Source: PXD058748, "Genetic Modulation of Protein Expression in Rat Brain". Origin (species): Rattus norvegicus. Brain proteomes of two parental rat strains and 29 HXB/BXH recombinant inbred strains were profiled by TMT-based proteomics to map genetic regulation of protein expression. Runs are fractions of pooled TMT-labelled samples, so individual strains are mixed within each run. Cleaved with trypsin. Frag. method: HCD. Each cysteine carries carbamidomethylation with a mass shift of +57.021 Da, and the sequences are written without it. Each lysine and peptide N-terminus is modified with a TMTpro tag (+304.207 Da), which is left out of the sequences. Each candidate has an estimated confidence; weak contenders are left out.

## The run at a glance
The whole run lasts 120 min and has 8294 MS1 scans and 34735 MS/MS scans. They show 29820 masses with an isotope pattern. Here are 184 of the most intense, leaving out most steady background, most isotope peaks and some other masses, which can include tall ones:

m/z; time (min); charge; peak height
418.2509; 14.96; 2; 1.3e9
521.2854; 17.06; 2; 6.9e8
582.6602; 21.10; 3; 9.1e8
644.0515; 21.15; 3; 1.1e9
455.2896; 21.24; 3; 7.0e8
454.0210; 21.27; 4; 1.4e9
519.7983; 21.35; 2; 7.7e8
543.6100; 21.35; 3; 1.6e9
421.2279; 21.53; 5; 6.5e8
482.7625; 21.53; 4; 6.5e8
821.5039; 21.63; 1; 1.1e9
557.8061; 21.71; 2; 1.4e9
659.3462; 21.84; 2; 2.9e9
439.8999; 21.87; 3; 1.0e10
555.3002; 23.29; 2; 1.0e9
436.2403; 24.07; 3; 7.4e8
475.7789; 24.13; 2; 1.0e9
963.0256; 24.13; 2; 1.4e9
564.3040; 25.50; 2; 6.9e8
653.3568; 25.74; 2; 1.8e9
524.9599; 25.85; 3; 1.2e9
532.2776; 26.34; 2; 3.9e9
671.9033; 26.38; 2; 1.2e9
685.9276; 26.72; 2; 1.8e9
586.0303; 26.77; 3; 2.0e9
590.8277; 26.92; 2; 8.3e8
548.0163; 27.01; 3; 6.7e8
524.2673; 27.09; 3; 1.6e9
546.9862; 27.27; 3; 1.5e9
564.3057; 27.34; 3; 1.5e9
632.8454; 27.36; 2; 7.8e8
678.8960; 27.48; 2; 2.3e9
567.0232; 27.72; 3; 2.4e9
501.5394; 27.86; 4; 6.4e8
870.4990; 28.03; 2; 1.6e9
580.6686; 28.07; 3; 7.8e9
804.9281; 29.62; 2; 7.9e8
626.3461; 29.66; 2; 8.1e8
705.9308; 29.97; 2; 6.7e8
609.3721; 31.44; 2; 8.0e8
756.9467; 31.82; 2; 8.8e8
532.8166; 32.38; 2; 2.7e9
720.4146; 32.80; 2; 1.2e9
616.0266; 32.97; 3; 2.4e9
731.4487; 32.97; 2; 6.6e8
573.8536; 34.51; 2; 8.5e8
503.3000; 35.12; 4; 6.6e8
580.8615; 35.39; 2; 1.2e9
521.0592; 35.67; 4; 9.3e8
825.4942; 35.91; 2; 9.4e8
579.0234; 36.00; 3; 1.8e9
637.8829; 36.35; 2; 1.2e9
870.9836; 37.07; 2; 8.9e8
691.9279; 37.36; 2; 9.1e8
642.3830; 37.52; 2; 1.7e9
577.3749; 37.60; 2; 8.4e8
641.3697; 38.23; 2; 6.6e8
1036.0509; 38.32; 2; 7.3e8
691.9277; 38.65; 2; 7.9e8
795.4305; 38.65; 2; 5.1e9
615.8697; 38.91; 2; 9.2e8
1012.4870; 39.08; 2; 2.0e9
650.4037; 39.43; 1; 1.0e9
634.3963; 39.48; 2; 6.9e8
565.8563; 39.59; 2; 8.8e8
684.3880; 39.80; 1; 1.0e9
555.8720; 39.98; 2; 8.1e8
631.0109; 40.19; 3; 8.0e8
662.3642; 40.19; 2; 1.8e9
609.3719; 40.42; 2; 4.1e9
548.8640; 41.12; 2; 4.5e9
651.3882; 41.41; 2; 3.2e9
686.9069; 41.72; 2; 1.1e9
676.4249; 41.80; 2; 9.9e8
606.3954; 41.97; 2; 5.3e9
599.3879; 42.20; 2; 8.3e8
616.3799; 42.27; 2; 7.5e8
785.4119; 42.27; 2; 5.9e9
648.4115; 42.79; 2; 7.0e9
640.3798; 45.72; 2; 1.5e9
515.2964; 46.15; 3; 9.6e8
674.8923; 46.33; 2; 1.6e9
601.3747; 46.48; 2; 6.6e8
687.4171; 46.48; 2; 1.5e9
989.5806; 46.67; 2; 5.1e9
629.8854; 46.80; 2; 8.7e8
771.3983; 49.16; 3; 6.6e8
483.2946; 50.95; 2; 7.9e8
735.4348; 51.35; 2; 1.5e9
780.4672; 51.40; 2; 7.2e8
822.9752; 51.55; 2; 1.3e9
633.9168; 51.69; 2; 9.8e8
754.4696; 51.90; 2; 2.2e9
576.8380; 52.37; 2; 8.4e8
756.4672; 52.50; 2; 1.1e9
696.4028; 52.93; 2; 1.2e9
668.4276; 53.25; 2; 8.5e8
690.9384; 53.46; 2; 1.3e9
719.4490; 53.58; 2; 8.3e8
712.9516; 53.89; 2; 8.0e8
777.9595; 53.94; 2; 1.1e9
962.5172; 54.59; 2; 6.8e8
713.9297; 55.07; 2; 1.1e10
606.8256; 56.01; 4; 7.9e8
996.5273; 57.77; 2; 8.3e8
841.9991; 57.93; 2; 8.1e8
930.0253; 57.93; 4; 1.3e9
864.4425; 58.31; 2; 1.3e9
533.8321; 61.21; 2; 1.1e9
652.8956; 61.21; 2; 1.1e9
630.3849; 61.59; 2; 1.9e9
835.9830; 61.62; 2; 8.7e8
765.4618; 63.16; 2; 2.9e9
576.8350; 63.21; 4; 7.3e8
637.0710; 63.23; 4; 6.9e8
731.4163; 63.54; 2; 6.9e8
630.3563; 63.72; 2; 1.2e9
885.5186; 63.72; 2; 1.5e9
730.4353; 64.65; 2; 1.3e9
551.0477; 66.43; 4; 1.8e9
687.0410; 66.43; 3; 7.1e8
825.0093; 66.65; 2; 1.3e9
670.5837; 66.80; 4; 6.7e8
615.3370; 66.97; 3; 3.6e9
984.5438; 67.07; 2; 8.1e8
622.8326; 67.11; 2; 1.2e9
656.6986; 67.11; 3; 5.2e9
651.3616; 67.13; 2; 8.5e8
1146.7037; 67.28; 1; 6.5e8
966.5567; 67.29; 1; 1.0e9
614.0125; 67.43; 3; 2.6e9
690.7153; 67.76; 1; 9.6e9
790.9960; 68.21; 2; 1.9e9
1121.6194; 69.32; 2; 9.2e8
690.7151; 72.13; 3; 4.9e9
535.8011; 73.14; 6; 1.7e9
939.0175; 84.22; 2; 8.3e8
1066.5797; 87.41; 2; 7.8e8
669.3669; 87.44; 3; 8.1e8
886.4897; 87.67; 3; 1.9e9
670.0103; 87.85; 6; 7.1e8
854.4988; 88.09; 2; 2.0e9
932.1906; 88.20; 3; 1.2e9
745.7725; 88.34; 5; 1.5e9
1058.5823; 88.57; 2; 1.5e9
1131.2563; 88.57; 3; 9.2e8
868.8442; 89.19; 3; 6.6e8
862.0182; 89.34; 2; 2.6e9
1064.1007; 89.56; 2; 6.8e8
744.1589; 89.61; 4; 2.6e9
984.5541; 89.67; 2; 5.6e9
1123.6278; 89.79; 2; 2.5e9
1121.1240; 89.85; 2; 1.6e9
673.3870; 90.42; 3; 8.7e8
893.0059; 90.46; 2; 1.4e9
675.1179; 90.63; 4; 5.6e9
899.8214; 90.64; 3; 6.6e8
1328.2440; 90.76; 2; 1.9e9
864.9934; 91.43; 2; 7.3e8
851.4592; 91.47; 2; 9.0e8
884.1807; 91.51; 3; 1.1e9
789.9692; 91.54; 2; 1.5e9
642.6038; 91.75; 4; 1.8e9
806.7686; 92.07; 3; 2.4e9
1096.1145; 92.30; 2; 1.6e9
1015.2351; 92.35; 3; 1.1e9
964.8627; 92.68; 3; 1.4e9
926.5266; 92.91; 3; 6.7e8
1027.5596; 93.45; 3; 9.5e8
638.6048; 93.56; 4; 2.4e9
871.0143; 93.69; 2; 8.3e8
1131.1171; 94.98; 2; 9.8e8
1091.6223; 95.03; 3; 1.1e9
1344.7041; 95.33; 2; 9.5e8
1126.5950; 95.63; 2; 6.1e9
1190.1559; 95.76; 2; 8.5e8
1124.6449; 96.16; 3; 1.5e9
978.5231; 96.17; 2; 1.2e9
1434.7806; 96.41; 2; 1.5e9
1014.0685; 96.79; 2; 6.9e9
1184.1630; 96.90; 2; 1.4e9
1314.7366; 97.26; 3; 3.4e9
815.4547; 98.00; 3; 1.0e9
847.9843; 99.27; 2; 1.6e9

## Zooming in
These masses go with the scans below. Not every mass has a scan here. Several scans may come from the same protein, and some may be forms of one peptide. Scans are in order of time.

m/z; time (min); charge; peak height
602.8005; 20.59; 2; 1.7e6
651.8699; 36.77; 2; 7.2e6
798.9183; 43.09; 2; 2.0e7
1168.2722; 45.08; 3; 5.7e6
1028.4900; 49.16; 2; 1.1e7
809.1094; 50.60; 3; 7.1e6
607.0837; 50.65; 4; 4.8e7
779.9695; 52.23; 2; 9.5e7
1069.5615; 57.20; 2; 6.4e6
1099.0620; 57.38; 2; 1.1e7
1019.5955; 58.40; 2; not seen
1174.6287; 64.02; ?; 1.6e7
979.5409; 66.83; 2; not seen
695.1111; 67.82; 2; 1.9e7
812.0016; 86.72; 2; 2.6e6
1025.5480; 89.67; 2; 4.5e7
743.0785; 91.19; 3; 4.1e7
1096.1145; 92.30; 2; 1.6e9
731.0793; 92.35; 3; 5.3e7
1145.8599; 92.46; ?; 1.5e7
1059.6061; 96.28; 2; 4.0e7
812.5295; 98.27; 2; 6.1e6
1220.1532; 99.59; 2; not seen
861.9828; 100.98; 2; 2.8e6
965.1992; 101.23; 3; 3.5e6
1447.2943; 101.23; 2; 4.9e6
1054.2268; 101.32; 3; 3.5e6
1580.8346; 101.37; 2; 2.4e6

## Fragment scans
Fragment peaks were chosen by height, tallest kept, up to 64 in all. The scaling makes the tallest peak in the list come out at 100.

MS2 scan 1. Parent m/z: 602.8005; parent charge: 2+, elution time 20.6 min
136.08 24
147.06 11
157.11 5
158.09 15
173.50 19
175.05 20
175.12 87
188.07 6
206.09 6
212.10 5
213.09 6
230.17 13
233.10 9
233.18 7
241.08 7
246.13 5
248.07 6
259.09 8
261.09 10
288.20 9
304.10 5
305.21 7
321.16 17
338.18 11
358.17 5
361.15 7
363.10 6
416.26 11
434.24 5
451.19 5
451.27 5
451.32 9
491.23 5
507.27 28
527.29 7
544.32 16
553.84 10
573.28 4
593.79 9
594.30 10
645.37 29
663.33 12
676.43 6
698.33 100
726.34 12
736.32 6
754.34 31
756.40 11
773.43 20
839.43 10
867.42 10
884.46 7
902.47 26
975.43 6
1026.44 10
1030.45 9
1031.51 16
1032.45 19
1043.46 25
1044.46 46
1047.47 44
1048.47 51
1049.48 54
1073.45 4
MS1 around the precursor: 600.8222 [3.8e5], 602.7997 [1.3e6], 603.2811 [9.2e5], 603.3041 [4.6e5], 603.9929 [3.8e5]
Annotated peaks: 136.08 [Y immonium], 157.11 [y1-H2O], 158.09 [y1-NH3], 175.12 [y1], 305.21 [tag ion], 321.16 [y2-NH3], 338.18 [y2], 361.15 [internal SCL], 363.10 [internal DSC], 434.24 [y3-NH3], 451.27 [y3], 507.27 [b2], 593.79 [prec-H2O++], 594.30 [b3], 698.33 [y5], 726.34 [a4], 736.32 [b4-H2O], 754.34 [b4], 839.43 [a5], 867.42 [b5]
Proposed sequence: SDSCLYR [fairly confident, 90%]
Protein: A-kinase anchor protein SPHKAP (Sphkap, P0C6C0)

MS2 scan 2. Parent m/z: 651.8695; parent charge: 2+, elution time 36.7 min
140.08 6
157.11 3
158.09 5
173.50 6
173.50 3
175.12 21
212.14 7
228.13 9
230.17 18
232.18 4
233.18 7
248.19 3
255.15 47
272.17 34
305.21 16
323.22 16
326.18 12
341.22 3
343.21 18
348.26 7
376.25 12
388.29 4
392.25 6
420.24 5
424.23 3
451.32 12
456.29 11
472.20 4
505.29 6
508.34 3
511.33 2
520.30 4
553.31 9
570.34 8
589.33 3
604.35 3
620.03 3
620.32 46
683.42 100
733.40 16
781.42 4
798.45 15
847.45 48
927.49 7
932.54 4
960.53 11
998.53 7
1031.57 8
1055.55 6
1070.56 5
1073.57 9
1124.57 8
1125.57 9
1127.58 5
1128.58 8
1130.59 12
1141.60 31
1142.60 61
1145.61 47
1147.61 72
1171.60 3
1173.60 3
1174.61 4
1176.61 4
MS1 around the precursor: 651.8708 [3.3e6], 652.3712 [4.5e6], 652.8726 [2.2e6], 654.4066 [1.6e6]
Annotated peaks: 157.11 [y1-H2O], 158.09 [y1-NH3], 175.12 [y1], 228.13 [internal LN], 255.15 [y2-NH3], 272.17 [y2], 305.21 [tag ion], 326.18 [y3-NH3], 341.22 [internal LNI], 343.21 [y3], 348.26 [a1], 376.25 [b1], 456.29 [y4], 472.20 [internal EDLN], 505.29 [b2], 553.31 [y5-NH3], 570.34 [y5], 620.32 [b3], 683.42 [y6], 733.40 [b4], 781.42 [y7-NH3], 798.45 [y7], 847.45 [b5], 927.49 [y8], 932.54 [a6], 960.53 [b6], 1031.57 [b7]
Proposed sequence: AEDLNIAPR [confident, 99%]
Protein: RCG60860 (Ado, A6JKV8)

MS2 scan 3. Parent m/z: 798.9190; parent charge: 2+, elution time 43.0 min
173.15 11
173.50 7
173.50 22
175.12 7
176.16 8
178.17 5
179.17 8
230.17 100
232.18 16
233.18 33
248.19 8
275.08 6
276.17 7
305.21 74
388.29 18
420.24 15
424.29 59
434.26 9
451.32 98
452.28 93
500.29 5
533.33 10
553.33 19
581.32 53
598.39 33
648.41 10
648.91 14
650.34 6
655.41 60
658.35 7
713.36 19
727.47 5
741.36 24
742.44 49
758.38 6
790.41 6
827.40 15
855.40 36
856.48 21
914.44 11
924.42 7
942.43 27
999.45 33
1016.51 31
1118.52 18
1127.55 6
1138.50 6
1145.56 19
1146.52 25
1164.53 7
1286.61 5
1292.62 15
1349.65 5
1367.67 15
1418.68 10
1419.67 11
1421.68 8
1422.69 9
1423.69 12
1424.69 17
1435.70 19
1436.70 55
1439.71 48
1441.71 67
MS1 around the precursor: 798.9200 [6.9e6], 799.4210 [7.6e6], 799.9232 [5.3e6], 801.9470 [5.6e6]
Annotated peaks: 275.08 [internal CN], 305.21 [tag ion], 424.29 [a1], 451.32 [y1], 452.28 [b1], 553.33 [a2], 581.32 [b2], 598.39 [y2], 655.41 [y3], 713.36 [a3], 741.36 [b3], 742.44 [y4], 790.41 [prec-NH3++], 827.40 [a4], 855.40 [b4], 856.48 [y5], 914.44 [a5], 924.42 [b5-H2O], 942.43 [b5], 999.45 [b6], 1016.51 [y6], 1118.52 [a7], 1127.55 [y7-H2O], 1145.56 [y7], 1146.52 [b7]
Proposed sequence: FECNSGFK [confident, 99%]
Protein: Complement factor H (Cfh, Q91YB6)

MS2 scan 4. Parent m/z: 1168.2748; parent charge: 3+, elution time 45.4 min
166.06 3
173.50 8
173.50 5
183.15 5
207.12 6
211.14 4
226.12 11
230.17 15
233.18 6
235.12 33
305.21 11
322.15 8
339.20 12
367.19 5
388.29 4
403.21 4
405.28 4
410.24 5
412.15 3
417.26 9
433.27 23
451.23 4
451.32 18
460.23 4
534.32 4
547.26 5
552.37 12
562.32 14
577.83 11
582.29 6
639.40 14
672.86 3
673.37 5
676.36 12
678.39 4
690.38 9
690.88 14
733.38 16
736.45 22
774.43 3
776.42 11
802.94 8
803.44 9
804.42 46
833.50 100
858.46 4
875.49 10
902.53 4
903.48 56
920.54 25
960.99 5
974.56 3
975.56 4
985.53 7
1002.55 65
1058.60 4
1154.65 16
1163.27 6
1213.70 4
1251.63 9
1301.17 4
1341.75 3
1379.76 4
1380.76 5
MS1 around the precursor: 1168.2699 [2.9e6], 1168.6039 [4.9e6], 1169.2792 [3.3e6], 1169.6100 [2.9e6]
Annotated peaks: 183.15 [internal PL-CO], 207.12 [internal PH-CO], 211.14 [internal PL], 226.12 [internal PQ], 235.12 [internal PH], 305.21 [tag ion], 322.15 [internal PHS], 339.20 [internal PLQ], 405.28 [a1], 410.24 [internal PLQA], 417.26 [y5++], 433.27 [b1], 451.32 [y1], 460.23 [internal PQPH], 534.32 [a2], 547.26 [internal PQPHS], 552.37 [y2], 562.32 [b2], 577.83 [y8++], 582.29 [internal PLQAGD], 639.40 [y3], 676.36 [b3], 690.38 [y10++], 690.88 [y10++ 13C], 733.38 [b4], 736.45 [y4], 774.43 [y12++], 776.42 [a5], 802.94 [y13++], 803.44 [y13++ 13C], 804.42 [b5], 833.50 [y5], 858.46 [y14-H2O++], 875.49 [a6], 902.53 [y6-H2O], 903.48 [b6], 920.54 [y6], 974.56 [a7], 985.53 [b7-NH3], 1002.55 [b7], 1154.65 [y8], 1379.76 [y10], 1380.76 [y10 13C]
Proposed sequence: QENGAVVPLQAGDGEEGPAPQPHSPPSTK [confident, 99%]
Protein: Proline-rich transmembrane protein 2 (Prrt2, D3ZFB6)

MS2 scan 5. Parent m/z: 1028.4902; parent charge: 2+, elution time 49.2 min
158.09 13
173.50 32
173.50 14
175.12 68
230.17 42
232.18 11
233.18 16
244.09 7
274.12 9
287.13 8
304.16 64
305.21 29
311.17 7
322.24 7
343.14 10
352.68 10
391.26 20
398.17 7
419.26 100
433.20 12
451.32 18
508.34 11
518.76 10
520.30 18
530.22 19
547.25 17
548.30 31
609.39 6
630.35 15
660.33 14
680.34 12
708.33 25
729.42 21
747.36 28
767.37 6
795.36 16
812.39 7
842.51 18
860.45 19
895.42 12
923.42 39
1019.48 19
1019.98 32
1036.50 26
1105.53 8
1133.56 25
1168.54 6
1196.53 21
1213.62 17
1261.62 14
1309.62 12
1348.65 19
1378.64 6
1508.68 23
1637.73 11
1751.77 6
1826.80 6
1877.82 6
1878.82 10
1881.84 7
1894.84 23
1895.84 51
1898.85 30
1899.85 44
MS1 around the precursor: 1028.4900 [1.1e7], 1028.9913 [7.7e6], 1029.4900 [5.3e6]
Annotated peaks: 158.09 [y1-NH3], 175.12 [y1], 244.09 [internal NE], 274.12 [internal LC], 287.13 [y2-NH3], 304.16 [y2], 305.21 [tag ion], 391.26 [a1], 419.26 [b1], 433.20 [y3], 520.30 [a2], 530.22 [y4-NH3], 547.25 [y4], 548.30 [b2], 660.33 [y5], 680.34 [a3], 708.33 [b3], 747.36 [y6], 767.37 [a4], 795.36 [b4], 860.45 [y7], 895.42 [a5], 923.42 [b5], 1019.48 [prec-H2O++], 1019.98 [prec-NH3++], 1036.50 [b6], 1133.56 [y9], 1168.54 [a7], 1196.53 [b7], 1261.62 [y10], 1309.62 [b8], 1348.65 [y11], 1378.64 [b9-H2O], 1508.68 [y12], 1637.73 [y13]
Proposed sequence: NECSQLCLSLNEER [confident, 99%]
Protein: Leucine zipper protein 1 (Luzp1, Q9ESV1)

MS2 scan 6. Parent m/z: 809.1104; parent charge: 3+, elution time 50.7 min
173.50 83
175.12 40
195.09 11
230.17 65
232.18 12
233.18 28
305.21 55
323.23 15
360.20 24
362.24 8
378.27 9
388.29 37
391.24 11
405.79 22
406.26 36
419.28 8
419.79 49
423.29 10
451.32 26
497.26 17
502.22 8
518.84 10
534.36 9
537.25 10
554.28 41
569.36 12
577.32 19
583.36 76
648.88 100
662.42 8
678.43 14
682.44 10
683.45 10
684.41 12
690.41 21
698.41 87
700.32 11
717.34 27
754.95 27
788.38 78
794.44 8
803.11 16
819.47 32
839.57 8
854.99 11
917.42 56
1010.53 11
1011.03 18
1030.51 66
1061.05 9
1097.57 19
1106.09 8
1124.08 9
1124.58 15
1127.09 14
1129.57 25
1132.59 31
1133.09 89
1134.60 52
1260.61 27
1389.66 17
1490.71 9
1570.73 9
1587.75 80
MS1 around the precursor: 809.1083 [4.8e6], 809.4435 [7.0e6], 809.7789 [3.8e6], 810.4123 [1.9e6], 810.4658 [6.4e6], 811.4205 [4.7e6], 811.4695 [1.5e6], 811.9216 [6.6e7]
Annotated peaks: 175.12 [y1], 195.09 [internal GH], 305.21 [tag ion], 360.20 [y3], 378.27 [a1], 406.26 [b1], 419.79 [b2++], 497.26 [y4], 518.84 [b4++], 537.25 [y5-NH3], 554.28 [y5], 583.36 [b5++], 648.88 [b6++], 698.41 [b7++], 700.32 [y6-NH3], 717.34 [y6], 754.95 [b8++], 788.38 [y7], 803.11 [prec-H2O+++], 819.47 [b9++], 854.99 [b10++], 917.42 [y8], 1010.53 [y15++], 1011.03 [y15++ 13C], 1030.51 [y9], 1129.57 [y10], 1260.61 [y11], 1389.66 [y12], 1490.71 [y13], 1570.73 [y14-NH3], 1587.75 [y14]
Proposed sequence: TKPTEMVIEAYGHGQR [confident, 99%]
Protein: Pyridoxal phosphate homeostasis protein (Plpbp, A0ABK0LN13)

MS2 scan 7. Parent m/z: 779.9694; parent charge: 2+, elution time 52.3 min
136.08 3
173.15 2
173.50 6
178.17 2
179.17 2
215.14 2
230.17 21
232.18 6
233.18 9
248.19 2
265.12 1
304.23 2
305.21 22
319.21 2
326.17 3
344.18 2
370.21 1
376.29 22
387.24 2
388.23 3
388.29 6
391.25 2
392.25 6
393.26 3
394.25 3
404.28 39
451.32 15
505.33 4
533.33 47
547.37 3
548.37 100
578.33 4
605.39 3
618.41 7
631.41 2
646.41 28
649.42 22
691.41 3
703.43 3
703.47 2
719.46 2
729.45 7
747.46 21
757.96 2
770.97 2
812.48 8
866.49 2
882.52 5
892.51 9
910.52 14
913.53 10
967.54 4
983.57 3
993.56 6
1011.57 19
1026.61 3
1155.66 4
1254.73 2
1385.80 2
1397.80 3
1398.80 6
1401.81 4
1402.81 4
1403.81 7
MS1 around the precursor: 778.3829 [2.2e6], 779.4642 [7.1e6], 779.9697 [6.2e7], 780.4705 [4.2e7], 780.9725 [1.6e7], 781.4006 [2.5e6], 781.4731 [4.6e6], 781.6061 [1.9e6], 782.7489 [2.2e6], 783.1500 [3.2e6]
Annotated peaks: 136.08 [Y immonium], 215.14 [internal IT], 265.12 [internal TY], 305.21 [tag ion], 326.17 [internal EIT-H2O], 344.18 [internal EIT], 376.29 [a1], 404.28 [b1], 451.32 [y1], 505.33 [a2], 533.33 [b2], 548.37 [y2], 618.41 [a3], 631.41 [y3-H2O], 646.41 [b3], 649.42 [y3], 719.46 [a4], 729.45 [b4-H2O], 747.46 [b4], 770.97 [prec-H2O++], 812.48 [y4], 882.52 [a5], 892.51 [b5-H2O], 910.52 [b5], 913.53 [y5], 983.57 [a6], 993.56 [b6-H2O], 1011.57 [b6], 1026.61 [y6], 1155.66 [y7]
Proposed sequence: VEITYTPK [confident, 99%]
Protein: Isocitrate dehydrogenase [NADP] cytoplasmic (Idh1, P41562)

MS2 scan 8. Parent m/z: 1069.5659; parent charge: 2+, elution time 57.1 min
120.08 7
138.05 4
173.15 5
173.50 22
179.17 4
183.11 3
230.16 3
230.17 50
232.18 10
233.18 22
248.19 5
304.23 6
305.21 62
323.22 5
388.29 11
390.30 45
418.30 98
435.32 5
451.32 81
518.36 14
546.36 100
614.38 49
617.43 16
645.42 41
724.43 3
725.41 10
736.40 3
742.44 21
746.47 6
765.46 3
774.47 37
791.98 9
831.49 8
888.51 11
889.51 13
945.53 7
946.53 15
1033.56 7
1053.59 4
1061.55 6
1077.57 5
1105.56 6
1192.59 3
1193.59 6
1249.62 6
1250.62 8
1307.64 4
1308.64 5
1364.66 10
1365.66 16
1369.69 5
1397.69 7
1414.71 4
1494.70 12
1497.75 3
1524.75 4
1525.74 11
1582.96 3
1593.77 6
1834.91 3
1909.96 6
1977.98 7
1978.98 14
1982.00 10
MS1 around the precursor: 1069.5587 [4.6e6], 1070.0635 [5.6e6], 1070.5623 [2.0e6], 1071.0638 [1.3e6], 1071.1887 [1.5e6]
Annotated peaks: 120.08 [F immonium], 305.21 [tag ion], 390.30 [a1], 418.30 [b1], 451.32 [y1], 518.36 [a2], 546.36 [b2], 614.38 [y2], 617.43 [a3], 645.42 [b3], 724.43 [y3-H2O], 725.41 [y3-NH3], 742.44 [y3], 746.47 [a4], 774.47 [b4], 831.49 [b5], 888.51 [b6], 889.51 [y4], 945.53 [b7], 946.53 [y5], 1033.56 [y6], 1077.57 [a8], 1105.56 [b8], 1192.59 [b9], 1193.59 [y7], 1249.62 [b10], 1250.62 [y8], 1307.64 [y9], 1308.64 [y9 13C], 1364.66 [y10], 1365.66 [y10 13C], 1524.75 [b12]
Proposed sequence: LQVEGGGCSGFQYK [confident, 99%]
Protein: Iron-sulfur cluster assembly 2 homolog, mitochondrial (Isca2, A0A8I5ZSL2)

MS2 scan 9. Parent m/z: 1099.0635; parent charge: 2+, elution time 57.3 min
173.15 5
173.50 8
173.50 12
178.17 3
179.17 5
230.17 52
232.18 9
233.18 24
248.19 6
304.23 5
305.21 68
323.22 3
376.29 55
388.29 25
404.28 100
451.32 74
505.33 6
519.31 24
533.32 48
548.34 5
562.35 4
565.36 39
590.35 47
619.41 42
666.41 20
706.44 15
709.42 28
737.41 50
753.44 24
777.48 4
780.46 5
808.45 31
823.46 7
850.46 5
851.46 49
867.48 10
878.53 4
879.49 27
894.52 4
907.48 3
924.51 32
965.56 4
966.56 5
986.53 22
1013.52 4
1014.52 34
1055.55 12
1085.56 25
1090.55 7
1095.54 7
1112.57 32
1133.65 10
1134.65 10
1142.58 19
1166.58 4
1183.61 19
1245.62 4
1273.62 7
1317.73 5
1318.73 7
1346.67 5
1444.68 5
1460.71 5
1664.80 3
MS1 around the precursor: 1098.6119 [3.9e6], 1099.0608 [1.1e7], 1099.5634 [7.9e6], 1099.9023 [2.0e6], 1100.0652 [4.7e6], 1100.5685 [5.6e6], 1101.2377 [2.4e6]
Annotated peaks: 305.21 [tag ion], 376.29 [a1], 404.28 [b1], 451.32 [y1], 505.33 [a2], 533.32 [b2], 548.34 [y2-NH3], 562.35 [a3], 565.36 [y2], 590.35 [b3], 666.41 [y3], 709.42 [a4], 737.41 [b4], 753.44 [y4], 823.46 [a5], 850.46 [y5-NH3], 851.46 [b5], 867.48 [y5], 907.48 [y6-NH3], 924.51 [y6], 986.53 [a6], 1014.52 [b6], 1055.55 [y7], 1085.56 [b7], 1090.55 [prec-NH3++], 1095.54 [y8-NH3], 1112.57 [y8], 1142.58 [b8], 1166.58 [y9-NH3], 1183.61 [y9], 1245.62 [a9], 1273.62 [b9], 1346.67 [y10], 1444.68 [b11], 1460.71 [y11], 1664.80 [y13]
Proposed sequence: VEGFNYAGMGNSTNK [confident, 99%]
Protein: ATP-dependent RNA helicase A (Dhx9, A0A8I6ABZ7)

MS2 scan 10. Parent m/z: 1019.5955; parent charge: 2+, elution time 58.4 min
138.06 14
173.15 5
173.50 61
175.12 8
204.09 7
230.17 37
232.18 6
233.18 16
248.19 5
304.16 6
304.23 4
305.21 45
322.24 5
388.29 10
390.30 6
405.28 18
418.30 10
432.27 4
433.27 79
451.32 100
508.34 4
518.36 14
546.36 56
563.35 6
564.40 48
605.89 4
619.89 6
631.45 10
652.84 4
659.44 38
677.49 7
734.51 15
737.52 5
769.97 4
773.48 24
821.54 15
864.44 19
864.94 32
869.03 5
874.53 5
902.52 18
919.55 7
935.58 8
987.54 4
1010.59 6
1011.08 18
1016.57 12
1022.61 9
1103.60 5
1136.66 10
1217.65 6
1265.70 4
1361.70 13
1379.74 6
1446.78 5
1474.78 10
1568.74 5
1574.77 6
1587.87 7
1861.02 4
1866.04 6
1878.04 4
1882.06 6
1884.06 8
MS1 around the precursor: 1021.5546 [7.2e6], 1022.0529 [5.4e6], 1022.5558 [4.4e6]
Annotated peaks: 305.21 [tag ion], 405.28 [a1], 433.27 [b1], 451.32 [y1], 518.36 [a2], 546.36 [b2], 564.40 [y2], 631.45 [a3], 659.44 [b3], 677.49 [y3], 734.51 [y4], 773.48 [b4], 821.54 [y5], 874.53 [a5], 902.52 [b5], 935.58 [y6], 1010.59 [prec-H2O++], 1011.08 [prec-NH3++], 1016.57 [b6], 1022.61 [y7], 1103.60 [b7], 1136.66 [y8], 1217.65 [b8], 1265.70 [y9], 1361.70 [b10], 1379.74 [y10], 1446.78 [a11], 1474.78 [b11], 1587.87 [b12]
Proposed sequence: QLLNENSNSGIIK [confident, 99%]
Protein: Adenylate cyclase type 8 (Adcy8, P40146)

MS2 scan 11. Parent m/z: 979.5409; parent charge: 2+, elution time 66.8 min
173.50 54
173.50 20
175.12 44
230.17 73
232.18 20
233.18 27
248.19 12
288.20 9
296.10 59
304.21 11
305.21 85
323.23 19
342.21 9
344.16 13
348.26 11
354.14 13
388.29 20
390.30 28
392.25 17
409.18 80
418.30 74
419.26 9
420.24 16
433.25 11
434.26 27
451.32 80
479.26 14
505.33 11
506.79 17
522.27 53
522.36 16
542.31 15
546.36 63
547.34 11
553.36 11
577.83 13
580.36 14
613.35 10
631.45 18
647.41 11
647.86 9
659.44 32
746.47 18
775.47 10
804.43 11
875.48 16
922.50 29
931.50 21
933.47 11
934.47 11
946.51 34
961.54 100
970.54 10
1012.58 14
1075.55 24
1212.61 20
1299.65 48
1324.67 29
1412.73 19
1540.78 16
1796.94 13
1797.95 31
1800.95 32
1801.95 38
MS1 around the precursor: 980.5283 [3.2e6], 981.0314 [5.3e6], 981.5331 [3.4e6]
Annotated peaks: 175.12 [y1], 288.20 [y2], 305.21 [tag ion], 342.21 [y3-NH3], 354.14 [internal SHE], 390.30 [a1], 409.18 [internal HEAA], 418.30 [b1], 542.31 [b7++], 546.36 [b2], 577.83 [b8++], 613.35 [b9++], 631.45 [a3], 659.44 [b3], 746.47 [b4], 875.48 [y8], 946.51 [y9], 970.54 [prec-H2O++], 1012.58 [b6], 1075.55 [y10], 1212.61 [y11], 1299.65 [y12], 1412.73 [y13], 1540.78 [y14]
Proposed sequence: LQISHEAAACITALR [confident, 99%]
Protein: ATP-dependent RNA helicase A (Dhx9, A0A8I6ABZ7)

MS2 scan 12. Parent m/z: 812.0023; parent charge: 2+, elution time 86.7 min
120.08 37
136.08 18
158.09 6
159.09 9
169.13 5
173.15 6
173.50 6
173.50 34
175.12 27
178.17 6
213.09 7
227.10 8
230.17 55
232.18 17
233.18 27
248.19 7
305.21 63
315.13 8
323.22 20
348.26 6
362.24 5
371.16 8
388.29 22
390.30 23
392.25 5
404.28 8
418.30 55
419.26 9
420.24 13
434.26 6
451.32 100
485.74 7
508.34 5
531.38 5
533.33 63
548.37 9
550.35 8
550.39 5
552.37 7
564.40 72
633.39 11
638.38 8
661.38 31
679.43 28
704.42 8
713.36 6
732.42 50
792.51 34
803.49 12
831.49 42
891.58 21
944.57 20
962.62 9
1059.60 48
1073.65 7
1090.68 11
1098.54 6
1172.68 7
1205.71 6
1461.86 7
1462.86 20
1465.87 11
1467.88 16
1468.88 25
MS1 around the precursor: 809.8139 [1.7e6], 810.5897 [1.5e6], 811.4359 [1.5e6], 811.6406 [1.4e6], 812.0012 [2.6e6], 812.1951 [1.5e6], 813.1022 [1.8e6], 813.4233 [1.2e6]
Annotated peaks: 305.21 [tag ion], 315.13 [internal DQA], 390.30 [a1], 418.30 [b1], 451.32 [y1], 533.33 [b2], 564.40 [y2], 633.39 [a3], 661.38 [b3], 679.43 [y3], 704.42 [a4], 732.42 [b4], 792.51 [y4], 803.49 [prec-NH3++], 831.49 [b5], 891.58 [y5], 944.57 [b6], 962.62 [y6], 1059.60 [b7], 1073.65 [y7-NH3], 1090.68 [y7], 1172.68 [b8], 1205.71 [y8]
Proposed sequence: LDQAVLDLK [confident, 99%]
Protein: Protein unc-45 homolog A (Unc45a, Q32PZ3)

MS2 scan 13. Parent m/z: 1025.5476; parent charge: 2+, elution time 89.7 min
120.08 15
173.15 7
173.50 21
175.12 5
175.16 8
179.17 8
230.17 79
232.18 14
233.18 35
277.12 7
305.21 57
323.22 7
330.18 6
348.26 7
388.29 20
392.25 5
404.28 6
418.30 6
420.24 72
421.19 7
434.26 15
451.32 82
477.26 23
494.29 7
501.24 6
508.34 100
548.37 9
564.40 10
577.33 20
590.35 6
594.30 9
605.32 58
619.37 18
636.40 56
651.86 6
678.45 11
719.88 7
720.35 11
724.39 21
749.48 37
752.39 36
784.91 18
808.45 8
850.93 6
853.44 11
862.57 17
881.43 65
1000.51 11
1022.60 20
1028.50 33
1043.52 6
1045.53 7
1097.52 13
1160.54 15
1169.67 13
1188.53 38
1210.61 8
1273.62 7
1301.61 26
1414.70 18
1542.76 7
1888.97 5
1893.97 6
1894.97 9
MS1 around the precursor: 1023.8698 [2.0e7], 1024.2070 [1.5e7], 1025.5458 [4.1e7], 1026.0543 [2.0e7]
Annotated peaks: 120.08 [F immonium], 277.12 [internal FE], 305.21 [tag ion], 392.25 [a1], 420.24 [b1], 421.19 [internal FCL], 451.32 [y1], 477.26 [b2], 508.34 [y2], 577.33 [a3], 605.32 [b3], 619.37 [y3-NH3], 636.40 [y3], 724.39 [a4], 749.48 [y4], 752.39 [b4], 853.44 [a5], 862.57 [y5], 881.43 [b5], 1000.51 [a6], 1022.60 [y6], 1028.50 [b6], 1160.54 [a7], 1169.67 [y7], 1188.53 [b7], 1273.62 [a8], 1301.61 [b8], 1414.70 [b9], 1542.76 [b10]
Proposed sequence: DGQFEFCLLQGK [confident, 99%]
Protein: Gasdermin E (Gsdme, F1MAG0)

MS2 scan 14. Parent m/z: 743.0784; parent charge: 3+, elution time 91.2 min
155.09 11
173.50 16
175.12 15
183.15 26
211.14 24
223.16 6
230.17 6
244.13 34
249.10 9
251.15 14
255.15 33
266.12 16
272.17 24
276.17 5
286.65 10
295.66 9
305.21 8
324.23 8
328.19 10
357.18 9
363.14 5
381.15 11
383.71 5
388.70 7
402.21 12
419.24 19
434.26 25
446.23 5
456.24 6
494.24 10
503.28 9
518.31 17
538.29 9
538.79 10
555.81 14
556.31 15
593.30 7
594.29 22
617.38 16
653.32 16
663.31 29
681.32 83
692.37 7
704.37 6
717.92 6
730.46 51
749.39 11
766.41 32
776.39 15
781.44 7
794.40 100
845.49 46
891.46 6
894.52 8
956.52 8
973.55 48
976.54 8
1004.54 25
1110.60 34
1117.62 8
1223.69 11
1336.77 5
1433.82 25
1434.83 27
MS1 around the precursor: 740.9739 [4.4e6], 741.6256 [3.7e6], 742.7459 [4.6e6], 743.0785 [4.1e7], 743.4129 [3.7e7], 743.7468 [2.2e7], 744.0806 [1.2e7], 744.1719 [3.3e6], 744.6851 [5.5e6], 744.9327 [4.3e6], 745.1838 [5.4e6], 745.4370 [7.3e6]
Annotated peaks: 175.12 [y1], 183.15 [internal IP-CO], 211.14 [internal IP], 223.16 [internal LH-CO], 251.15 [internal LH], 255.15 [y2-NH3], 266.12 [internal HQ], 272.17 [y2], 305.21 [tag ion], 324.23 [internal IPL], 328.19 [internal DLV], 357.18 [internal QDL], 381.15 [internal HQD], 402.21 [y3-NH3], 419.24 [y3], 434.26 [b1], 456.24 [internal QDLV], 494.24 [internal LHQD], 518.31 [y4], 555.81 [y9++], 556.31 [y9++ 13C], 594.29 [b2], 617.38 [y5], 653.32 [a3], 663.31 [b3-H2O], 681.32 [b3], 704.37 [internal PLLHQD], 730.46 [y6], 749.39 [b10++], 766.41 [a4], 776.39 [b4-H2O], 794.40 [b4], 845.49 [y7], 891.46 [b5], 956.52 [y8-NH3], 973.55 [y8], 976.54 [a6], 1004.54 [b6], 1110.60 [y9], 1117.62 [b7], 1223.69 [y10], 1336.77 [y11], 1433.82 [y12], 1434.83 [y12 13C]
Proposed sequence: ECSIPLLHQDLVVFPR [confident, 99%]
Protein: Complement factor H (Cfh, Q91YB6)

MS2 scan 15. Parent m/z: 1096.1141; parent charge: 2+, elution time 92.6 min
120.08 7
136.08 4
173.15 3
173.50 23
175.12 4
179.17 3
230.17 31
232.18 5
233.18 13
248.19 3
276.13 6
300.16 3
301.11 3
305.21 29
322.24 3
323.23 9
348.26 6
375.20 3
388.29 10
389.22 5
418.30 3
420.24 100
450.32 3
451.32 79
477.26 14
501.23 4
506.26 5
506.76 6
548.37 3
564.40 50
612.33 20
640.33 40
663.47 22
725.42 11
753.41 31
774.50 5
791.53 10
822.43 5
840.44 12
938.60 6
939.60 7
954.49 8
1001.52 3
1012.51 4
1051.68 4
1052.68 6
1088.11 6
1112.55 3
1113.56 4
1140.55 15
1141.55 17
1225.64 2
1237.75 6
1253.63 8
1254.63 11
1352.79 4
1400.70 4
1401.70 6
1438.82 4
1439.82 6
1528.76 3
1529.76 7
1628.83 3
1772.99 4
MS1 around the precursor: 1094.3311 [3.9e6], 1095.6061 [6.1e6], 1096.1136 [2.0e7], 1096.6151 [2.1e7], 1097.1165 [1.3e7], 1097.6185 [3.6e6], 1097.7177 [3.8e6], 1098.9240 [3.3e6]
Annotated peaks: 120.08 [F immonium], 136.08 [Y immonium], 276.13 [internal FQ], 300.16 [internal GEL], 301.11 [internal NGE], 305.21 [tag ion], 375.20 [internal FQV], 389.22 [internal LFQ], 420.24 [b1], 451.32 [y1], 477.26 [b2], 564.40 [y2], 612.33 [a3], 640.33 [b3], 663.47 [y3], 725.42 [a4], 753.41 [b4], 774.50 [y4-NH3], 791.53 [y4], 822.43 [b5-H2O], 840.44 [b5], 938.60 [y5], 939.60 [y5 13C], 954.49 [b6], 1051.68 [y6], 1112.55 [a8], 1113.56 [a8 13C], 1140.55 [b8], 1141.55 [b8 13C], 1225.64 [a9], 1237.75 [y8], 1253.63 [b9], 1254.63 [b9 13C], 1400.70 [b10], 1401.70 [b10 13C], 1438.82 [y10], 1439.82 [y10 13C], 1528.76 [b11]
Proposed sequence: DGYISNGELFQVLK [confident, 99%]
Protein: Calcineurin subunit B type 1 (Ppp3r1, P63100)

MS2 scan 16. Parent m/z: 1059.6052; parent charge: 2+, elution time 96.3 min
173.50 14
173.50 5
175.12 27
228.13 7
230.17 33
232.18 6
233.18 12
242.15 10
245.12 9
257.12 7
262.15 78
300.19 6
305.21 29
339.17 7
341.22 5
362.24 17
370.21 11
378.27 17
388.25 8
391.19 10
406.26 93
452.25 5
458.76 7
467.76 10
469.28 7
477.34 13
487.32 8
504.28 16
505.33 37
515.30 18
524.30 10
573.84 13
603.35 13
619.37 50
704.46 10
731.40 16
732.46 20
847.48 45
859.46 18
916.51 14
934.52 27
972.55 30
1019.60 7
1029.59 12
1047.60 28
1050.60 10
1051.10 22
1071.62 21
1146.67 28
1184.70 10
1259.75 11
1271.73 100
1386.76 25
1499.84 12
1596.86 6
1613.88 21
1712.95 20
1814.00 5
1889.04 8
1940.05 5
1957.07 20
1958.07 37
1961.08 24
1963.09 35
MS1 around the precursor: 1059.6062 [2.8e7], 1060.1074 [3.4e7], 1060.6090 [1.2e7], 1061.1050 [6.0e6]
Annotated peaks: 175.12 [y1], 228.13 [internal NL], 242.15 [internal LQ], 245.12 [y2-NH3], 257.12 [internal QQ], 262.15 [y2], 300.19 [internal SLV], 305.21 [tag ion], 341.22 [internal VLQ], 370.21 [internal LQQ], 378.27 [a1], 391.19 [y3], 406.26 [b1], 469.28 [internal VLQQ], 477.34 [a2], 487.32 [b2-H2O], 504.28 [y4], 505.33 [b2], 603.35 [y5], 619.37 [b3], 704.46 [a4], 731.40 [y6], 732.46 [b4], 847.48 [b5], 859.46 [y7], 916.51 [b6-H2O], 934.52 [b6], 972.55 [y8], 1019.60 [a7], 1029.59 [b7-H2O], 1047.60 [b7], 1050.60 [prec-H2O++], 1051.10 [prec-NH3++], 1071.62 [y9], 1146.67 [b8], 1184.70 [y10], 1259.75 [b9], 1271.73 [y11], 1386.76 [y12], 1499.84 [y13], 1596.86 [y14-NH3], 1613.88 [y14], 1712.95 [y15]
Proposed sequence: TVNLDSLVLQQVLESR [confident, 99%]
Protein: Gasdermin E (Gsdme, F1MAG0)

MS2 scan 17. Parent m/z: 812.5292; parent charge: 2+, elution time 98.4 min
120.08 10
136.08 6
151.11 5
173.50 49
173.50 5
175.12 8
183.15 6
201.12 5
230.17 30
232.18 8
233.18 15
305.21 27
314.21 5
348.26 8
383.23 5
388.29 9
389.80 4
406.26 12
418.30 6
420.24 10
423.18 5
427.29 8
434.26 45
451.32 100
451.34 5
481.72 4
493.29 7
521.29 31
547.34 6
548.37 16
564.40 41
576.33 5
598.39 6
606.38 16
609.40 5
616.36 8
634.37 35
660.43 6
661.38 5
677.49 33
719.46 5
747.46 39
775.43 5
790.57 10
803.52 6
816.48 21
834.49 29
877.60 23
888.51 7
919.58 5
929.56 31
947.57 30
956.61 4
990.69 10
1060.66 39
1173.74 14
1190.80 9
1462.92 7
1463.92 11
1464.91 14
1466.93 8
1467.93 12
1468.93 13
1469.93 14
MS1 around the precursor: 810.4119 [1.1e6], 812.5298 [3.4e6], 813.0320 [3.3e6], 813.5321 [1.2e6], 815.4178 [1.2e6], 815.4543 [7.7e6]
Annotated peaks: 201.12 [internal SI], 305.21 [tag ion], 314.21 [internal SIL], 406.26 [a1], 427.29 [internal ILSL], 434.26 [b1], 451.32 [y1], 493.29 [a2], 521.29 [b2], 564.40 [y2], 606.38 [a3], 616.36 [b3-H2O], 634.37 [b3], 677.49 [y3], 719.46 [a4], 747.46 [b4], 790.57 [y4], 803.52 [prec-H2O++], 816.48 [b5-H2O], 834.49 [b5], 877.60 [y5], 919.58 [a6], 929.56 [b6-H2O], 947.57 [b6], 990.69 [y6], 1060.66 [b7], 1173.74 [b8], 1190.80 [y8]
Proposed sequence: ESILSLLIK [confident, 99%]
Protein: E3 ubiquitin-protein ligase (Ubr3, D4A7F0)

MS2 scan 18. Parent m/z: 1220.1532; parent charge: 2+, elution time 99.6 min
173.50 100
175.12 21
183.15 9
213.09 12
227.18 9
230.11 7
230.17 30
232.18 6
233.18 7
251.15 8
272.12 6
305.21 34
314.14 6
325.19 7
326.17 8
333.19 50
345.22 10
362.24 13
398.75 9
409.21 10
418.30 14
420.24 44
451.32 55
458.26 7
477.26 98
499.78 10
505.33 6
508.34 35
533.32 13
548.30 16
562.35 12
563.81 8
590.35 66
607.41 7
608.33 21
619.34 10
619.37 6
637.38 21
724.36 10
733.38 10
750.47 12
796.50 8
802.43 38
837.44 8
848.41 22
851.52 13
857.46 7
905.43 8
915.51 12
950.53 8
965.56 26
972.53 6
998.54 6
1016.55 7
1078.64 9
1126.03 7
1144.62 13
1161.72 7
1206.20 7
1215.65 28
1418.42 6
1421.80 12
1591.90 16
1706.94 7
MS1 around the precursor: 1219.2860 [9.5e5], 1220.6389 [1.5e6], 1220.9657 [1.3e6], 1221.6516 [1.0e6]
Annotated peaks: 175.12 [y1], 305.21 [tag ion], 333.19 [y3], 420.24 [b1], 548.30 [b2], 619.34 [b3], 724.36 [y6], 733.38 [b4], 837.44 [y7], 848.41 [b5], 905.43 [b6], 950.53 [y8], 1421.80 [y13], 1591.90 [y15], 1706.94 [y16]
Proposed sequence: DQANDGLSSALLILYLDSAR [confident, 99%]
Protein: Extended synaptotagmin 2 (Esyt2, A0ABK0L8J3)

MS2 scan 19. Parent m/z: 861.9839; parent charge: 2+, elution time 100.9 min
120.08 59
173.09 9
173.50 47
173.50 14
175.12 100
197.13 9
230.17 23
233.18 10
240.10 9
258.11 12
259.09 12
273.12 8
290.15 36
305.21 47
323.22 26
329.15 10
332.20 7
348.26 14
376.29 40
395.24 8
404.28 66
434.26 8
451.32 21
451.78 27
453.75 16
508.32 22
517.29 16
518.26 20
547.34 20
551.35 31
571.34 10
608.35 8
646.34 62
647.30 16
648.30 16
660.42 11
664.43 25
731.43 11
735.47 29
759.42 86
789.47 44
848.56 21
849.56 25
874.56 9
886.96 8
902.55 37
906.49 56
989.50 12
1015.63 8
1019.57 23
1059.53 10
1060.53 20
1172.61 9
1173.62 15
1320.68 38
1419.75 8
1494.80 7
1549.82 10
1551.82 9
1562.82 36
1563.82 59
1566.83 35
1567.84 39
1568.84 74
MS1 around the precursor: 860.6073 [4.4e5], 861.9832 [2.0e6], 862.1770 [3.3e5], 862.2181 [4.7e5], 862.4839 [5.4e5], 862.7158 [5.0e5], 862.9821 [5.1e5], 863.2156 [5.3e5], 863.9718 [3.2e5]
Annotated peaks: 120.08 [F immonium], 175.12 [y1], 273.12 [y2-NH3], 290.15 [y2], 305.21 [tag ion], 332.20 [internal FLA], 376.29 [a1], 404.28 [b1], 518.26 [y4], 551.35 [b2], 647.30 [y5], 664.43 [b3], 735.47 [b4], 848.56 [b5], 1059.53 [y9], 1172.61 [y10]
Proposed sequence: VFLALVEEVEDR [confident, 99%]
Protein: Protein unc-45 homolog A (Unc45a, Q32PZ3)

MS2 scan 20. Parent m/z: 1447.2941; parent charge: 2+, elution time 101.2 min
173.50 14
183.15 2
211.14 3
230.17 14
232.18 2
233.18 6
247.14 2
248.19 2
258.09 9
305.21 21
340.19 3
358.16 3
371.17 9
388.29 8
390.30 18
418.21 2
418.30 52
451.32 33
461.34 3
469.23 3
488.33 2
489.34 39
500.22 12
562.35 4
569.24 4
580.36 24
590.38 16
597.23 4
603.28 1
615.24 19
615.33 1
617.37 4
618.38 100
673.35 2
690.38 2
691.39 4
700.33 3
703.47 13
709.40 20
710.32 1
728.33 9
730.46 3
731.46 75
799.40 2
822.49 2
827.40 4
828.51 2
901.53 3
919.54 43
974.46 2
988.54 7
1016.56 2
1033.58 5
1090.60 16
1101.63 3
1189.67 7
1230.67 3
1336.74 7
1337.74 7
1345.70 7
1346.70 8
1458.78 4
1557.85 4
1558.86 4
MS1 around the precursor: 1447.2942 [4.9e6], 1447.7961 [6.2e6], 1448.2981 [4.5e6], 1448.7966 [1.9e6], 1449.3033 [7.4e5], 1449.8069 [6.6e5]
Annotated peaks: 183.15 [internal LP-CO], 211.14 [internal LP], 247.14 [internal VF], 258.09 [internal PC], 305.21 [tag ion], 340.19 [internal ELP], 358.16 [internal LED], 371.17 [internal LPC], 390.30 [a1], 418.21 [internal FVGN], 418.30 [b1], 451.32 [y1], 461.34 [a2], 469.23 [internal PLEE], 489.34 [b2], 500.22 [internal ELPC], 562.35 [y2-H2O], 580.36 [y2], 590.38 [a3], 615.24 [internal PCLED], 618.38 [b3], 691.39 [y3-H2O], 703.47 [a4], 709.40 [y3], 728.33 [internal PCLEDL], 731.46 [b4], 822.49 [y4], 828.51 [b5], 901.53 [y5-H2O], 919.54 [y5], 988.54 [b6], 1016.56 [y6-NH3], 1033.58 [y6], 1090.60 [y7], 1101.63 [b7], 1189.67 [y8], 1230.67 [b8], 1336.74 [y9], 1337.74 [y9 13C], 1345.70 [b9], 1346.70 [b9 13C], 1458.78 [b10], 1557.85 [b11], 1558.86 [b11 13C]
Proposed sequence: LAELPCLEDLVFVGNPLEEK [confident, 99%]
Protein: Dynein axonemal light chain 1 (Dnal1, A0A096MJZ0)

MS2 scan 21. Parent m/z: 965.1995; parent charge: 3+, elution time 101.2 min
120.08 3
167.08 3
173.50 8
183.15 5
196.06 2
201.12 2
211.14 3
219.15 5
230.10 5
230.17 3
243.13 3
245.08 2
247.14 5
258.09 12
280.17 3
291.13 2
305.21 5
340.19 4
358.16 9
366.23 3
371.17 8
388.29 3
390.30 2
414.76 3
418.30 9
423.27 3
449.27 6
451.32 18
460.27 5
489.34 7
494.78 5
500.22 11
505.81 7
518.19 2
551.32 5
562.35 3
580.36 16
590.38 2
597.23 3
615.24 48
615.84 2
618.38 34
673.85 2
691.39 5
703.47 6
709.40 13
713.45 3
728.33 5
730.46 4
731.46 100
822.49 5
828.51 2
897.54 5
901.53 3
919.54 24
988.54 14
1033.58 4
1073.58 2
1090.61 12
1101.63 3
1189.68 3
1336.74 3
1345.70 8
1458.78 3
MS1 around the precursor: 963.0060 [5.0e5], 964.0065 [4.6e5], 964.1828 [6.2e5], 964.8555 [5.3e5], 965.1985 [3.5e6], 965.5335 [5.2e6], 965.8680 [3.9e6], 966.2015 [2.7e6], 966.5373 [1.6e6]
The same neutral mass as scan 20, at another charge and at about the same time. Recurring here: scan 20's y2, y3, y4, y5, y6, y7, y8 and y9.
Annotated peaks: 120.08 [F immonium], 183.15 [internal LP-CO], 211.14 [internal LP], 219.15 [internal VF-CO], 230.10 [internal PC-CO], 243.13 [internal EL], 245.08 [internal ED], 247.14 [internal VF], 258.09 [internal PC], 305.21 [tag ion], 340.19 [internal ELP], 358.16 [internal LED], 371.17 [internal LPC], 390.30 [a1], 418.30 [b1], 451.32 [y1], 460.27 [y5++], 489.34 [b2], 500.22 [internal ELPC], 518.19 [internal CLED], 562.35 [y2-H2O], 580.36 [y2], 590.38 [a3], 615.24 [internal PCLED], 618.38 [b3], 691.39 [y3-H2O], 703.47 [a4], 709.40 [y3], 713.45 [b4-H2O], 728.33 [internal PCLEDL], 731.46 [b4], 822.49 [y4], 828.51 [b5], 901.53 [y5-H2O], 919.54 [y5], 988.54 [b6], 1033.58 [y6], 1073.58 [y7-NH3], 1090.61 [y7], 1101.63 [b7], 1189.68 [y8], 1336.74 [y9], 1345.70 [b9], 1458.78 [b10]
Proposed sequence: LAELPCLEDLVFVGNPLEEK [confident, 99%]
Protein: Dynein axonemal light chain 1 (Dnal1, A0A096MJZ0)

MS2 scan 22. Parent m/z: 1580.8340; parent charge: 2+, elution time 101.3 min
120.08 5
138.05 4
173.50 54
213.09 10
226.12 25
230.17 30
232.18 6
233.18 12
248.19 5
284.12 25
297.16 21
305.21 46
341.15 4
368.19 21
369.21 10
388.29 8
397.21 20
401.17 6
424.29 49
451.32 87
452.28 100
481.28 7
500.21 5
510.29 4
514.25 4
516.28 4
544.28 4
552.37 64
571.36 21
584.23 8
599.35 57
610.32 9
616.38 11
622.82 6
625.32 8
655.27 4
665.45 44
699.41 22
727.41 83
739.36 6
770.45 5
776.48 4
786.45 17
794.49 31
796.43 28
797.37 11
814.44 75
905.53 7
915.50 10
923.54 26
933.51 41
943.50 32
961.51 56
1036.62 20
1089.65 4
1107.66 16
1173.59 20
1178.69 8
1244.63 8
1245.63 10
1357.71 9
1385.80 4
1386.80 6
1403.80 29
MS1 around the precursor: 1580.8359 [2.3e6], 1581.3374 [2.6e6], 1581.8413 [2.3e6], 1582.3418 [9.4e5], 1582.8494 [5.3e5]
Annotated peaks: 120.08 [F immonium], 213.09 [internal PD], 226.12 [internal PQ], 284.12 [internal PDA], 297.16 [internal PQA], 305.21 [tag ion], 341.15 [internal DPQ], 368.19 [internal PQAA], 397.21 [internal PDAL], 401.17 [internal IDGD], 424.29 [a1], 451.32 [y1], 452.28 [b1], 481.28 [internal PQAAL], 510.29 [internal PDALI], 552.37 [y2], 571.36 [a2], 599.35 [b2], 610.32 [internal PQAALE], 625.32 [internal PDALID], 665.45 [y3], 699.41 [a3], 727.41 [b3], 776.48 [y4-H2O], 786.45 [a4], 794.49 [y4], 796.43 [b4-H2O], 814.44 [b4], 905.53 [y5-H2O], 923.54 [y5], 933.51 [a5], 943.50 [b5-H2O], 961.51 [b5], 1036.62 [y6], 1089.65 [y7-H2O], 1107.66 [y7], 1173.59 [b7], 1178.69 [y8], 1244.63 [b8], 1245.63 [b8 13C], 1357.71 [b9], 1385.80 [y10-H2O], 1386.80 [y10-H2O 13C], 1403.80 [y10]
Proposed sequence: FFQSFPDALIDGDPQAALEELTK [confident, 99%]
Protein: Protein SGT1 homolog (Sugt1, B0BN85)

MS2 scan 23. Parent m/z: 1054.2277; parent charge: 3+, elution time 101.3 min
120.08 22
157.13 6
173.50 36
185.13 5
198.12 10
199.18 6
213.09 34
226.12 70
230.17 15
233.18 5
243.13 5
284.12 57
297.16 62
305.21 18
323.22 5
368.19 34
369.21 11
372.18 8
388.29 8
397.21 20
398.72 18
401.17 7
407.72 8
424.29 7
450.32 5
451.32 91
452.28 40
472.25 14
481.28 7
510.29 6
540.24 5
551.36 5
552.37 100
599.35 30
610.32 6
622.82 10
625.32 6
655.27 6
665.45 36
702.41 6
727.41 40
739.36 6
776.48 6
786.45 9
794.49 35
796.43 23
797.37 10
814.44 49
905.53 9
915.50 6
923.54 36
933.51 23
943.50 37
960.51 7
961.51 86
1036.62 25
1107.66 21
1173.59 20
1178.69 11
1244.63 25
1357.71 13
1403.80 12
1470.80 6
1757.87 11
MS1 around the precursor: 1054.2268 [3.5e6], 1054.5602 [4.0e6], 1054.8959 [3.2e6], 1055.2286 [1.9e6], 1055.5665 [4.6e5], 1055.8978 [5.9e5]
Same neutral mass as scan 22, in a different charge state and at about the same time. Shared peaks include scan 22's y2, y3, y4, y5, y6, y7, y8 and y10.
Annotated peaks: 120.08 [F immonium], 157.13 [internal AL-CO], 185.13 [internal AL], 198.12 [internal PQ-CO], 213.09 [internal PD], 226.12 [internal PQ], 243.13 [internal LE], 284.12 [internal PDA], 297.16 [internal PQA], 305.21 [tag ion], 368.19 [internal PQAA], 372.18 [internal LEE], 397.21 [internal PDAL], 401.17 [internal IDGD], 424.29 [a1], 451.32 [y1], 452.28 [b1], 481.28 [internal PQAAL], 510.29 [internal PDALI], 552.37 [y2], 599.35 [b2], 610.32 [internal PQAALE], 625.32 [internal PDALID], 665.45 [y3], 702.41 [y10++], 727.41 [b3], 776.48 [y4-H2O], 786.45 [a4], 794.49 [y4], 796.43 [b4-H2O], 814.44 [b4], 905.53 [y5-H2O], 923.54 [y5], 933.51 [a5], 943.50 [b5-H2O], 961.51 [b5], 1036.62 [y6], 1107.66 [y7], 1173.59 [b7], 1178.69 [y8], 1244.63 [b8], 1357.71 [b9], 1403.80 [y10], 1470.80 [b10], 1757.87 [b13]
Proposed sequence: FFQSFPDALIDGDPQAALEELTK [confident, 99%]
Protein: Protein SGT1 homolog (Sugt1, B0BN85)

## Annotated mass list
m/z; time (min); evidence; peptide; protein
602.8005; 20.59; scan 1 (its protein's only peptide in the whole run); SDSCLYR; Sphkap (rests on one peptide)
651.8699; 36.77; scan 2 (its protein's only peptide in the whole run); AEDLNIAPR; Ado (rests on one peptide)
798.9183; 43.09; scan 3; FECNSGFK; Cfh
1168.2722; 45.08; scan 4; QENGAVVPLQAGDGEEGPAPQPHSPPSTK; Prrt2
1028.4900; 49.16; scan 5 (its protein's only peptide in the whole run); NECSQLCLSLNEER; Luzp1 (rests on one peptide)
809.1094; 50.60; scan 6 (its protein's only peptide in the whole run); TKPTEMVIEAYGHGQR; Plpbp (rests on one peptide)
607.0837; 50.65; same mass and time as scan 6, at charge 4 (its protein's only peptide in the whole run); TKPTEMVIEAYGHGQR; Plpbp (rests on one peptide)
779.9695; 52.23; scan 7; VEITYTPK; Idh1
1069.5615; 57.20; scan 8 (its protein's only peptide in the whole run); LQVEGGGCSGFQYK; Isca2 (rests on one peptide)
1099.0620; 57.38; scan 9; VEGFNYAGMGNSTNK; Dhx9
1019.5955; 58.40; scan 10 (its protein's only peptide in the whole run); QLLNENSNSGIIK; Adcy8 (rests on one peptide)
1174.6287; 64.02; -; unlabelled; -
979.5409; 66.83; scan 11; LQISHEAAACITALR; Dhx9
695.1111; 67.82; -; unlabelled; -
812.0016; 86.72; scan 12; LDQAVLDLK; Unc45a
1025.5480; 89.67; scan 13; DGQFEFCLLQGK; Gsdme
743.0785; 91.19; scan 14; ECSIPLLHQDLVVFPR; Cfh
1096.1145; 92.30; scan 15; DGYISNGELFQVLK; Ppp3r1
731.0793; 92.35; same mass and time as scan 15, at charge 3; DGYISNGELFQVLK; Ppp3r1
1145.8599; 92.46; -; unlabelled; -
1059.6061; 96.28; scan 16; TVNLDSLVLQQVLESR; Gsdme
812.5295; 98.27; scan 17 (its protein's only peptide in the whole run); ESILSLLIK; Ubr3 (rests on one peptide)
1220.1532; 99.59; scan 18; DQANDGLSSALLILYLDSAR; Esyt2
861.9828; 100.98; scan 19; VFLALVEEVEDR; Unc45a
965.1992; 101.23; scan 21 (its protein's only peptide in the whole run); LAELPCLEDLVFVGNPLEEK; Dnal1 (rests on one peptide)
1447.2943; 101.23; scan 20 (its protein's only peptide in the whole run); LAELPCLEDLVFVGNPLEEK; Dnal1 (rests on one peptide)
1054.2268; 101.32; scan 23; FFQSFPDALIDGDPQAALEELTK; Sugt1
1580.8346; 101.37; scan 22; FFQSFPDALIDGDPQAALEELTK; Sugt1

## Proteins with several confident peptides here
- Scans 3 and 14: 2 peptides of Complement factor H (Cfh, Q91YB6). These scans cover residues 176-183 and 568-583 of its 1236 residues.
- Scans 9 and 11: 2 peptides of ATP-dependent RNA helicase A (Dhx9, A0A8I6ABZ7). These scans cover residues 40-54 and 1093-1107 of its 1392 residues.
- Scans 12 and 19: 2 peptides of Protein unc-45 homolog A (Unc45a, Q32PZ3). These scans cover residues 108-116 and 670-681 of its 944 residues.
- Scans 13 and 16: 2 peptides of Gasdermin E (Gsdme, F1MAG0). These scans cover residues 136-151 and 229-240 of its 513 residues.